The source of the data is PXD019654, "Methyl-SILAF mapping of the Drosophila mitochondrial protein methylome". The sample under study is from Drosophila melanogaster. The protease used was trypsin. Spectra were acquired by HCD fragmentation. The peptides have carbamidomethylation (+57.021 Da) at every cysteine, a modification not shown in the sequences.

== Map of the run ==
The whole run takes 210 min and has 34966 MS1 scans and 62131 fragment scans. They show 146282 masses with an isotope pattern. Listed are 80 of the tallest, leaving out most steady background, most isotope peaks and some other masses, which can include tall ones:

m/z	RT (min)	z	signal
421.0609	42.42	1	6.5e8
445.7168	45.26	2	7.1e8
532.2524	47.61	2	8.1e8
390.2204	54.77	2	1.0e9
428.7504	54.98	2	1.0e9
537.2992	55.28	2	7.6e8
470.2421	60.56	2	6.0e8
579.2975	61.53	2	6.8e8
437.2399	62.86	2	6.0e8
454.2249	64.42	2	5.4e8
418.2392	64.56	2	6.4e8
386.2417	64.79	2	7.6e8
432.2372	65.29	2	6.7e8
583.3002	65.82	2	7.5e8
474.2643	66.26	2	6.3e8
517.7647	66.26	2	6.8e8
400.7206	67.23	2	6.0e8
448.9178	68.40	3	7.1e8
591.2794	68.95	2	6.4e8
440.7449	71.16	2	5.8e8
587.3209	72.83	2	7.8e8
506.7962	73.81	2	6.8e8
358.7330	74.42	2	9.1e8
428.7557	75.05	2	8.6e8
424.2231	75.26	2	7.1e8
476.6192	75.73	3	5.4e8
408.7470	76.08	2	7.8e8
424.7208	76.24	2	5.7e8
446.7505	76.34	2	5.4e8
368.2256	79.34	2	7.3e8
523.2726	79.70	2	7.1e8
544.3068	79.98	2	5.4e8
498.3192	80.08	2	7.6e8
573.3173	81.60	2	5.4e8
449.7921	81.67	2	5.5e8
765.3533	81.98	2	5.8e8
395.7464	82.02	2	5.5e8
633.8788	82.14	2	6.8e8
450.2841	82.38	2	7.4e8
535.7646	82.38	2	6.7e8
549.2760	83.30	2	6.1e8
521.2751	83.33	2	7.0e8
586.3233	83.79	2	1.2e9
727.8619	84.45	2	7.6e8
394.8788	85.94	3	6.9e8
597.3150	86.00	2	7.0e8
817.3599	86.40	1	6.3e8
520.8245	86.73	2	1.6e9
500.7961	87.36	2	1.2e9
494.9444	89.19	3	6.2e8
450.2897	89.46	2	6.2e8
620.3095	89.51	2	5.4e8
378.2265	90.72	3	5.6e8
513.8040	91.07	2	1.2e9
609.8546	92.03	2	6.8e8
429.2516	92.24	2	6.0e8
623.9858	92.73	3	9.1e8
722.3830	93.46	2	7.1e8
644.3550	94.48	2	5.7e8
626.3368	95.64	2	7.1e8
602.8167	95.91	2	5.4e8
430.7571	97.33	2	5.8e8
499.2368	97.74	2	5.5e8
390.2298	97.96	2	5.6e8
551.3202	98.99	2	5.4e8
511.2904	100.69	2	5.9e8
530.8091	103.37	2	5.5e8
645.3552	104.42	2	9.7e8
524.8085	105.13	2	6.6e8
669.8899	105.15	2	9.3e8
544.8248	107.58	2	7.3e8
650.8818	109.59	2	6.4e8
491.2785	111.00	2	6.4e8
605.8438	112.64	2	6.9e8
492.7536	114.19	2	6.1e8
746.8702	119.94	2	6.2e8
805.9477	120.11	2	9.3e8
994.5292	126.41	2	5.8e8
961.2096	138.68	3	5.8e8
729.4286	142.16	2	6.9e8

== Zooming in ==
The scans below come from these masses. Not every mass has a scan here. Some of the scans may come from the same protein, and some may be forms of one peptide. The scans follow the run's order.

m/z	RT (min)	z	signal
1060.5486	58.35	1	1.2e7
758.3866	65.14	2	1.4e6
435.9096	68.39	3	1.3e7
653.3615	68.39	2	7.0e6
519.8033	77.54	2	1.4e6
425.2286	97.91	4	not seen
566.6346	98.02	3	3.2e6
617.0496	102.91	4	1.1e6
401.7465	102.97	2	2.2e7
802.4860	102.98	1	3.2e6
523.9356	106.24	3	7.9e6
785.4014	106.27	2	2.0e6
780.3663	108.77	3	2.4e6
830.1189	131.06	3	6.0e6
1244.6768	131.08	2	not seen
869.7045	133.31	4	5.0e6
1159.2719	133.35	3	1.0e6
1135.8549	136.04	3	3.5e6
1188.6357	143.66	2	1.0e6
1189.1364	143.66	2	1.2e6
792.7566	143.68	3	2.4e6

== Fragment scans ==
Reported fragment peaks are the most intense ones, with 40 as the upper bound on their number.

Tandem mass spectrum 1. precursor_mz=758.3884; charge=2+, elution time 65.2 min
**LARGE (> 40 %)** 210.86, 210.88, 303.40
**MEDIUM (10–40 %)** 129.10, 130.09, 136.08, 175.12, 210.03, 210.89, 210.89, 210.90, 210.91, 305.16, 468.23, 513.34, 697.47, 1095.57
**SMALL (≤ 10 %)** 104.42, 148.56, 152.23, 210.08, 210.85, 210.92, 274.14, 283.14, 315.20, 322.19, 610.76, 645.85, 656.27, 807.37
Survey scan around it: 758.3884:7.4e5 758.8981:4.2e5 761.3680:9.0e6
Proposed peptide: unidentified

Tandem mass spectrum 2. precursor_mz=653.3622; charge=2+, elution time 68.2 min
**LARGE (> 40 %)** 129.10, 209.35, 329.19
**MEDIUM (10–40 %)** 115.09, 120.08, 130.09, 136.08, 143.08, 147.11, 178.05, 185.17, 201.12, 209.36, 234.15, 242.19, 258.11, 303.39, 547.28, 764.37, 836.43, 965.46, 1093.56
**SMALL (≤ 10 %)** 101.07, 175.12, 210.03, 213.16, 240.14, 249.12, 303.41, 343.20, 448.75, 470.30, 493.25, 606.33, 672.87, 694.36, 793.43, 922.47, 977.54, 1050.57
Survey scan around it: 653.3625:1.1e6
Proposed peptide: VLKETELMQSK (confident, 99%)
Protein: Large ribosomal subunit protein bL32m (mRpL32, Q9V9Z1)
Labelled peaks: 101.07 [imm(Q)], 129.10 [y1-H2O], 130.09 [y1-NH3], 147.11 [y1], 185.17 [a2], 213.16 [b2], 234.15 [y2], 470.30 [b4], 493.25 [y4], 547.28 [y9^2+], 606.33 [y5], 836.43 [y7], 965.46 [y8], 1093.56 [y9]

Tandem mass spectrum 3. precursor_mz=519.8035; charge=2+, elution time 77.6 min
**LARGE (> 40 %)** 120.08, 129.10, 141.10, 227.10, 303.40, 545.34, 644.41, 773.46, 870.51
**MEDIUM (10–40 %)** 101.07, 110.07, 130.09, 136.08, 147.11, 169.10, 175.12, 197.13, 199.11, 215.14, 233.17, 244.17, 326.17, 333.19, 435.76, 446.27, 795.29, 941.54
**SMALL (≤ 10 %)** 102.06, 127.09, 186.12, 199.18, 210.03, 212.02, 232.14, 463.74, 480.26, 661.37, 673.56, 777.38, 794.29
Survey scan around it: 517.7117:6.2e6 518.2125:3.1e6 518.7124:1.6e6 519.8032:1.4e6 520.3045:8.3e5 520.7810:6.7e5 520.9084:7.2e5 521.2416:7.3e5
Proposed peptide: not identified

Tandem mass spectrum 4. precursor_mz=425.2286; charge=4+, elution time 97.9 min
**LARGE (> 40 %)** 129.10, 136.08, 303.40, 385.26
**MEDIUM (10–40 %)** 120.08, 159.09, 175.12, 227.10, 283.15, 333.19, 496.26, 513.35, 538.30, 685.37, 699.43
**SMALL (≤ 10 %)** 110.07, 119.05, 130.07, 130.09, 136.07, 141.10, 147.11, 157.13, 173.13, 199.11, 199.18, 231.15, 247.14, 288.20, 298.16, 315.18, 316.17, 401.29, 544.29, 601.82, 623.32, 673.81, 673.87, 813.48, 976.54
Proposed peptide: KFGYPEYNWKPLR (confident, 99%)
Protein: Large ribosomal subunit protein bL32m (mRpL32, Q9V9Z1)
Labelled peaks: 120.08 [imm(F)], 136.08 [imm(Y)], 159.09 [imm(W)], 175.12 [y1], 199.11 [int(PE-CO)], 227.10 [int(PE)], 288.20 [y2], 315.18 [b3-H2O], 316.17 [b3-NH3], 333.19 [b3], 385.26 [y3], 496.26 [b4], 513.35 [y4], 544.29 [y8-H2O^2+], 601.82 [y9^2+], 699.43 [y5], 813.48 [y6], 976.54 [y7]

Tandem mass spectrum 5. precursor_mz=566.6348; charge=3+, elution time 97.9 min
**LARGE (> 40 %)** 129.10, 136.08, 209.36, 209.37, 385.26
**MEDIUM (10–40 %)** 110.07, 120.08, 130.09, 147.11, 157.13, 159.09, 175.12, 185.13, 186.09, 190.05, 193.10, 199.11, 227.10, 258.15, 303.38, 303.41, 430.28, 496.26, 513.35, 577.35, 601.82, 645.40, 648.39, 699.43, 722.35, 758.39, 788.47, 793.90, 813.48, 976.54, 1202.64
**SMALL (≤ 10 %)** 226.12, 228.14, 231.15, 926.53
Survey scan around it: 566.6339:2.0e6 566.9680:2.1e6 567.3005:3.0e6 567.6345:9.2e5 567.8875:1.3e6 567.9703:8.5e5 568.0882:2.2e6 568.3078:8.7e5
Same neutral mass as scan 4, at another charge and at about the same time. Shared peaks include that scan's b4, y1, y3, y4, y5, y6, y7 and y9^2+.
Proposed peptide: KFGYPEYNWKPLR (confident, 99%)
Protein: Large ribosomal subunit protein bL32m (mRpL32, Q9V9Z1)
Labelled peaks: 120.08 [imm(F)], 136.08 [imm(Y)], 159.09 [imm(W)], 175.12 [y1], 385.26 [y3], 496.26 [b4], 513.35 [y4], 601.82 [y9^2+], 699.43 [y5], 722.35 [b6], 813.48 [y6], 976.54 [y7], 1202.64 [y9]

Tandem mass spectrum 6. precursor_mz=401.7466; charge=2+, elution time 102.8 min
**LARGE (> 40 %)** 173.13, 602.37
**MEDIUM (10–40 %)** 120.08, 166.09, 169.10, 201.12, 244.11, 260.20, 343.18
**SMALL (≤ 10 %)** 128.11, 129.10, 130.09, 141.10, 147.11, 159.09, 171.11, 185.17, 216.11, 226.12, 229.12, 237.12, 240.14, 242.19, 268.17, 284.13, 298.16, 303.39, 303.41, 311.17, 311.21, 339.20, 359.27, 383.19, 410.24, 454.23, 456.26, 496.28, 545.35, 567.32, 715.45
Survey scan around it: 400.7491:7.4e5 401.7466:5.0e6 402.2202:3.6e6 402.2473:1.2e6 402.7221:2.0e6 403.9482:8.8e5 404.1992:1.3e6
Proposed peptide: SLGWVIK (confident, 99%)
Protein: glycerol kinase (Gk2, Q9W095)
Labelled peaks: 129.10 [y1-H2O], 130.09 [y1-NH3], 147.11 [y1], 159.09 [imm(W)], 171.11 [int(LG)], 173.13 [a2], 201.12 [b2], 216.11 [int(GW-CO)], 240.14 [b3-H2O], 242.19 [y2-H2O], 244.11 [int(GW)], 260.20 [y2], 343.18 [int(GWV)], 359.27 [y3], 456.26 [int(LGWV)], 545.35 [y4], 602.37 [y5], 715.45 [y6]

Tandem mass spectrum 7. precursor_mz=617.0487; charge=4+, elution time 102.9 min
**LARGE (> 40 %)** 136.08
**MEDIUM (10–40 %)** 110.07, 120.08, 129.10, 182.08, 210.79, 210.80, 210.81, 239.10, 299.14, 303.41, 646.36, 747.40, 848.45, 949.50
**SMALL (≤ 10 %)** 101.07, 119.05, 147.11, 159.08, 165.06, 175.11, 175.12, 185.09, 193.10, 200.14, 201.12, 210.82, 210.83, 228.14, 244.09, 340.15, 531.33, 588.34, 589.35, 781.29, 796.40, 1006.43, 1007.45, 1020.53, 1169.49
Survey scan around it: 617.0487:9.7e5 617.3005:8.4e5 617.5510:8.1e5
Proposed peptide: YYENVHYDTFLATTTDVERK (fairly confident, 90%)
Protein: glycerol kinase (Gk2, Q9W095)
Labelled peaks: 110.07 [imm(H)], 120.08 [imm(F)], 129.10 [y1-H2O], 136.08 [imm(Y)], 147.11 [y1], 244.09 [int(EN)], 299.14 [a2], 531.33 [y4], 646.36 [y5], 747.40 [y6], 848.45 [y7], 949.50 [y8], 1020.53 [y9]

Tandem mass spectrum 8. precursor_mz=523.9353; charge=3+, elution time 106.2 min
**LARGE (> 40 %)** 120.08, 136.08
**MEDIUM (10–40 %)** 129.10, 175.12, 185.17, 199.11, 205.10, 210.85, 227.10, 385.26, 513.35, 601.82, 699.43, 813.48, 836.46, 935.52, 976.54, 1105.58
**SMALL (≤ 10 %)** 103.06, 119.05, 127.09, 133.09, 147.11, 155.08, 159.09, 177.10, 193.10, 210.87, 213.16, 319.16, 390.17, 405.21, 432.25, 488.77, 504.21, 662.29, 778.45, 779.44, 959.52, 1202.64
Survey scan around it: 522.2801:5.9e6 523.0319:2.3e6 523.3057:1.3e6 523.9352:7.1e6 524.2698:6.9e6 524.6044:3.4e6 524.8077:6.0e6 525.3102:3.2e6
Compared with scan 5, this peptide measures about 128.10 Da lighter. Shared peaks include that scan's y1, y3, y4, y5, y6, y7, y9 and y9^2+.
Proposed peptide: FGYPEYNWKPLR (confident, 99%)
Protein: Large ribosomal subunit protein bL32m (mRpL32, Q9V9Z1)
Labelled peaks: 120.08 [imm(F)], 136.08 [imm(Y)], 159.09 [imm(W)], 175.12 [y1], 177.10 [a2], 199.11 [int(PE-CO)], 205.10 [b2], 227.10 [int(PE)], 385.26 [y3], 390.17 [int(YPE)], 488.77 [y7^2+], 504.21 [int(PEYN)], 513.35 [y4], 601.82 [y9^2+], 699.43 [y5], 813.48 [y6], 959.52 [y7-NH3], 976.54 [y7], 1105.58 [y8], 1202.64 [y9]
Looks chimeric with: IVGSFLIGDK (2+), giving 147.11 [y1], 213.16 [b2], 319.16 [y3], 432.25 [y4], 836.46 [y8], 935.52 [y9]

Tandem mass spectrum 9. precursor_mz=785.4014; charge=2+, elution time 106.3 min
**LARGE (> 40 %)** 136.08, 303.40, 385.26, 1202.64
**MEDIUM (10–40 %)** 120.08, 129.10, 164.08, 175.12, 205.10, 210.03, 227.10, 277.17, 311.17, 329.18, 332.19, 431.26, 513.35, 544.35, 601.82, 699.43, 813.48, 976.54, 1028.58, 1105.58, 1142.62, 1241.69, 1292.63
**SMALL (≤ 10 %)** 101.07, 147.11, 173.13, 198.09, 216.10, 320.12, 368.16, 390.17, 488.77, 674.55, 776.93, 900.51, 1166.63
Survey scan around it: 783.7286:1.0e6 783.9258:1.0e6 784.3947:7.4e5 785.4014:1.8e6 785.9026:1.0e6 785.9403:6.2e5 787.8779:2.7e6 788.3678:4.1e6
The same neutral mass as scan 8, in a different charge state and at about the same time. Recurring here: that scan's y4, y5, y6, y7, y7^2+, y8, y9 and y9^2+.
Proposed peptide: FGYPEYNWKPLR (confident, 99%)
Protein: Large ribosomal subunit protein bL32m (mRpL32, Q9V9Z1)
Labelled peaks: 120.08 [imm(F)], 136.08 [imm(Y)], 175.12 [y1], 205.10 [b2], 227.10 [int(PE)], 368.16 [b3], 385.26 [y3], 390.17 [int(YPE)], 488.77 [y7^2+], 513.35 [y4], 601.82 [y9^2+], 699.43 [y5], 813.48 [y6], 976.54 [y7], 1105.58 [y8], 1202.64 [y9]

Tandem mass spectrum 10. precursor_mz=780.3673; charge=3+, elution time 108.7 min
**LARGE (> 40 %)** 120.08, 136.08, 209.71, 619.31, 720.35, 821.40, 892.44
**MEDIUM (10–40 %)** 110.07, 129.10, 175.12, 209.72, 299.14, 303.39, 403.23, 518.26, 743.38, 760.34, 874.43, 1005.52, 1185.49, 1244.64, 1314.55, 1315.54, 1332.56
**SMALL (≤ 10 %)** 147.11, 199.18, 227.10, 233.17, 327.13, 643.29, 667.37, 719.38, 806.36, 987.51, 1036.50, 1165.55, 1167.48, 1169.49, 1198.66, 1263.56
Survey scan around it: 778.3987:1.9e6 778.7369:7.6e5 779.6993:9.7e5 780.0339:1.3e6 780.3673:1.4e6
Proposed peptide: YYENVHYDTFLATTTDVER with an M+2 precursor (confident, 99%)
Protein: glycerol kinase (Gk2, Q9W095)
Labelled peaks: 110.07 [imm(H)], 120.08 [imm(F)], 136.08 [imm(Y)], 175.12 [y1], 299.14 [a2], 327.13 [b2], 403.23 [y3], 518.26 [y4], 619.31 [y5], 720.35 [y6], 806.36 [b6], 821.40 [y7], 874.43 [y8-H2O], 892.44 [y8], 987.51 [y9-H2O], 1005.52 [y9], 1167.48 [b9-H2O], 1185.49 [b9], 1314.55 [b10-H2O], 1315.54 [b10-NH3], 1332.56 [b10]

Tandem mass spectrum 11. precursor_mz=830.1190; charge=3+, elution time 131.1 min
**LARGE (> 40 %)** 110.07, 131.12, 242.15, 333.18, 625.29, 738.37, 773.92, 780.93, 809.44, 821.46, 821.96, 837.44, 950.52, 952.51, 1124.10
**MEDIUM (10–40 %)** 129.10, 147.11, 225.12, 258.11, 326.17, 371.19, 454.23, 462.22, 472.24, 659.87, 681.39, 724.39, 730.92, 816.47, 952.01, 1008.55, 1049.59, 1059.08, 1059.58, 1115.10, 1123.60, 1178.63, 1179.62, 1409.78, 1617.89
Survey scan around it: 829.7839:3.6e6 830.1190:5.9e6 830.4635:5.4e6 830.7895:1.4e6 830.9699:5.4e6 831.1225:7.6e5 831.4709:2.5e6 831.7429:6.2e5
Proposed peptide: IQETLGLDPVDKEVIVLYEGEK with an M+1 precursor (confident, 99%)
Protein: Large ribosomal subunit protein bL32m (mRpL32, Q9V9Z1)
Labelled peaks: 129.10 [y1-H2O], 147.11 [y1], 225.12 [b2-NH3], 242.15 [b2], 258.11 [int(QE)], 326.17 [int(LDP)], 333.18 [y3], 371.19 [b3], 454.23 [b4-H2O], 462.22 [y4], 472.24 [b4], 625.29 [y5], 738.37 [y6], 809.44 [y14^2+], 837.44 [y7], 950.52 [y8], 952.01 [y17^2+], 952.51 [y17^2+ M+1], 1008.55 [y18^2+], 1049.59 [y9], 1059.08 [y19^2+], 1059.58 [y19^2+ M+1], 1123.60 [y20^2+], 1124.10 [y20^2+ M+1], 1178.63 [y10], 1617.89 [y14]

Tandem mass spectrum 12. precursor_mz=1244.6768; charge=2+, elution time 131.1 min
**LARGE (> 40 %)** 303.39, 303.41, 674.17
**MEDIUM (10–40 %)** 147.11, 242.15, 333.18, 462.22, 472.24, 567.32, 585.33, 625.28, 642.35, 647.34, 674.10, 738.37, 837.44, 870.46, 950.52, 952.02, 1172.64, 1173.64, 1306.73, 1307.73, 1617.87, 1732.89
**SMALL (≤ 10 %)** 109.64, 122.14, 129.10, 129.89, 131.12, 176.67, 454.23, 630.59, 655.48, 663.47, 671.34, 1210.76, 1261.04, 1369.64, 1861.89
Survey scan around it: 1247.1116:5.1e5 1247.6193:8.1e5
Proposed peptide: IQETLGLDPVDKEVIVLYEGEK with an M+1 precursor (confident, 99%)
Protein: Large ribosomal subunit protein bL32m (mRpL32, Q9V9Z1)
Labelled peaks: 129.10 [y1-H2O], 147.11 [y1], 242.15 [b2], 333.18 [y3], 454.23 [b4-H2O], 462.22 [y4], 472.24 [b4], 567.32 [b5-H2O], 585.33 [b5], 625.28 [y5], 642.35 [b6], 738.37 [y6], 837.44 [y7], 870.46 [b8], 950.52 [y8], 952.02 [y17^2+], 1306.73 [y11], 1307.73 [y11 M+1], 1617.87 [y14], 1732.89 [y15]

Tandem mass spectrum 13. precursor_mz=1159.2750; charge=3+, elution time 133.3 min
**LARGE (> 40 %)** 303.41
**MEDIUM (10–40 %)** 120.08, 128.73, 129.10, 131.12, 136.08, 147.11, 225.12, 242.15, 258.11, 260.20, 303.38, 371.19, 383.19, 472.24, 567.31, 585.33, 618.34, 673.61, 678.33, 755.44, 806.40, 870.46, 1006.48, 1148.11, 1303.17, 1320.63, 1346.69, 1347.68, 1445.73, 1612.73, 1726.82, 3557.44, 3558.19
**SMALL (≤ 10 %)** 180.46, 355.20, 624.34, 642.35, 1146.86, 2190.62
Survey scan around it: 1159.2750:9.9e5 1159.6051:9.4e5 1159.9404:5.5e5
Proposed peptide: IQETLGLDPVDKEVIVLYEGEKAEQSTDDLK with an M+1 precursor (fairly confident, 90%)
Protein: Large ribosomal subunit protein bL32m (mRpL32, Q9V9Z1)
Labelled peaks: 129.10 [y1-H2O], 136.08 [imm(Y)], 147.11 [y1], 225.12 [b2-NH3], 242.15 [b2], 258.11 [int(QE)], 260.20 [y2], 371.19 [b3], 383.19 [int(GLDP)], 472.24 [b4], 567.31 [b5-H2O], 585.33 [b5], 624.34 [b6-H2O], 642.35 [b6], 678.33 [y6], 755.44 [b7], 806.40 [y7], 870.46 [b8], 1006.48 [y9], 1303.17 [y23^2+], 1320.63 [y12], 1445.73 [y26^2+]

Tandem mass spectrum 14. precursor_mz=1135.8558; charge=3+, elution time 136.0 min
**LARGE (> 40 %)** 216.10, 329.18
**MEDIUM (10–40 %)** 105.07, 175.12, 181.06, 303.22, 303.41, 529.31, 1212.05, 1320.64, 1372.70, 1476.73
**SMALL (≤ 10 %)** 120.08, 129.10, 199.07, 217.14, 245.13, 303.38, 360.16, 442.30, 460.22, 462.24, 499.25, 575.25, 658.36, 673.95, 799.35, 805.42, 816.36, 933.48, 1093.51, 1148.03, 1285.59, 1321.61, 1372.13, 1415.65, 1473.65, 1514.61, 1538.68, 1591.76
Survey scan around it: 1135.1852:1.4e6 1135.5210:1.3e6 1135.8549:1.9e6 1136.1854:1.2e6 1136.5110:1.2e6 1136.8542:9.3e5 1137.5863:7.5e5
Proposed peptide: SQLMDSTAFGAAMCAAQADGVNLCQFEPEKR with an M+2 precursor (confident, 99%)
Protein: glycerol kinase (Gk2, Q9W095)
Labelled peaks: 120.08 [imm(F)], 175.12 [y1], 199.07 [b2-NH3], 216.10 [b2], 217.14 [int(LM-CO)], 245.13 [int(LM)], 303.22 [y2], 329.18 [b3], 360.16 [int(LMD)], 460.22 [b4], 529.31 [y4], 575.25 [b5], 658.36 [y5], 805.42 [y6], 816.36 [b8-H2O], 933.48 [y7], 1093.51 [y8], 1148.03 [y20^2+], 1212.05 [y22^2+], 1285.59 [y23^2+], 1320.64 [y10], 1476.73 [y12], 1591.76 [y13]

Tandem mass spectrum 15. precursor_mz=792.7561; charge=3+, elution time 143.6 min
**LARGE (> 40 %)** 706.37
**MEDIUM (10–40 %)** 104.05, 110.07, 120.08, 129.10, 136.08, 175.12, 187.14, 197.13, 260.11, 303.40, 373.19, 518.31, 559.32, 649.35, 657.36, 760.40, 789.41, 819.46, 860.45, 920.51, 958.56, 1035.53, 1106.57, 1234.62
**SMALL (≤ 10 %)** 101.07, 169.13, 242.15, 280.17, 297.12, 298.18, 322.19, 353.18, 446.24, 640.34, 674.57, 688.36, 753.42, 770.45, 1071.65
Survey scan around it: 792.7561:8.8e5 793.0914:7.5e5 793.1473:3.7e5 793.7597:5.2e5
Proposed peptide: LTTNNLLMQLQADTIGMPVFR (confident, 99%)
Protein: glycerol kinase (Gk2, Q9W095)
Labelled peaks: 101.07 [imm(Q)], 104.05 [imm(M)], 120.08 [imm(F)], 175.12 [y1], 187.14 [a2], 197.13 [b2-H2O], 242.15 [int(QL)], 260.11 [int(MQ)], 298.18 [b3-H2O], 322.19 [y2], 373.19 [int(LMQ)], 518.31 [y4], 640.34 [b6-NH3], 649.35 [y5], 657.36 [b6], 706.37 [y6], 753.42 [b7-NH3], 770.45 [b7], 819.46 [y7], 860.45 [y15^2+], 920.51 [y8], 1035.53 [y9], 1106.57 [y10], 1234.62 [y11]

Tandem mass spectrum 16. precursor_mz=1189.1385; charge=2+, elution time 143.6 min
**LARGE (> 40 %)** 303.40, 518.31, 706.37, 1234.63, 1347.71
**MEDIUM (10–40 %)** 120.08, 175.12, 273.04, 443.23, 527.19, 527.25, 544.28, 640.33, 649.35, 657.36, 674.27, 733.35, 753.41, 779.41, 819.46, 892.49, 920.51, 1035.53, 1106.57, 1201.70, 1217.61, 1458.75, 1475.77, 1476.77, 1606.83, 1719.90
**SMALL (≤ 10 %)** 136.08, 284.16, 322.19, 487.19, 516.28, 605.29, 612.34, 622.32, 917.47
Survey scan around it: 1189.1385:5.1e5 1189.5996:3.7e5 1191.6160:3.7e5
Proposed peptide: LTTNNLLMQLQADTIGMPVFR with an M+1 precursor (confident, 99%)
Protein: glycerol kinase (Gk2, Q9W095)
Labelled peaks: 120.08 [imm(F)], 175.12 [y1], 322.19 [y2], 443.23 [int(TNNL)], 516.28 [a5], 518.31 [y4], 527.25 [b5-NH3], 544.28 [b5], 640.33 [b6-NH3], 649.35 [y5], 657.36 [b6], 706.37 [y6], 753.41 [b7-NH3], 819.46 [y7], 920.51 [y8], 1035.53 [y9], 1106.57 [y10], 1217.61 [y11-NH3], 1234.63 [y11], 1347.71 [y12], 1458.75 [y13-NH3], 1475.77 [y13], 1476.77 [y13 M+1], 1606.83 [y14], 1719.90 [y15]

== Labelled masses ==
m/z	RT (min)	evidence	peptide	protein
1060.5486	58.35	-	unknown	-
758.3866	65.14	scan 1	unknown	-
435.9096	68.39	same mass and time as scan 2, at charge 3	VLKETELMQSK	mRpL32
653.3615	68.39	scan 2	VLKETELMQSK	mRpL32
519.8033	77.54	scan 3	unknown	-
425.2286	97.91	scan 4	KFGYPEYNWKPLR	mRpL32
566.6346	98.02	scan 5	KFGYPEYNWKPLR	mRpL32
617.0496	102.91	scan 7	YYENVHYDTFLATTTDVERK	Gk2
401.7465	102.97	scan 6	SLGWVIK	Gk2
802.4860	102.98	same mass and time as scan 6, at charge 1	SLGWVIK	Gk2
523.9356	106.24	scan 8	FGYPEYNWKPLR	mRpL32
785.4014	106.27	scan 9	FGYPEYNWKPLR	mRpL32
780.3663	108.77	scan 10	YYENVHYDTFLATTTDVER with an M+2 precursor	Gk2
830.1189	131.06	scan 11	IQETLGLDPVDKEVIVLYEGEK with an M+1 precursor	mRpL32
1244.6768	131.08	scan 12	IQETLGLDPVDKEVIVLYEGEK with an M+1 precursor	mRpL32
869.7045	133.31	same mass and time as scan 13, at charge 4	IQETLGLDPVDKEVIVLYEGEKAEQSTDDLK with an M+1 precursor	mRpL32
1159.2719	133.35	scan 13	IQETLGLDPVDKEVIVLYEGEKAEQSTDDLK with an M+1 precursor	mRpL32
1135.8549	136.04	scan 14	SQLMDSTAFGAAMCAAQADGVNLCQFEPEKR with an M+2 precursor	Gk2
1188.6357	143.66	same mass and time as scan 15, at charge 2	LTTNNLLMQLQADTIGMPVFR	Gk2
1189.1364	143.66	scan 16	LTTNNLLMQLQADTIGMPVFR with an M+1 precursor	Gk2
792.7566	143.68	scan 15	LTTNNLLMQLQADTIGMPVFR	Gk2

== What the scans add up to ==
- Scans 2, 4, 5, 8, 9, 11, 12 and 13: 5 peptides of Large ribosomal subunit protein bL32m (mRpL32, Q9V9Z1). These scans cover residues 75-87 and 115-156 of its 195 residues.
- Scans 6, 7, 10, 14, 15 and 16: 5 peptides of glycerol kinase (Gk2, Q9W095). These scans cover residues 446-517 and 530-536 of its 576 residues.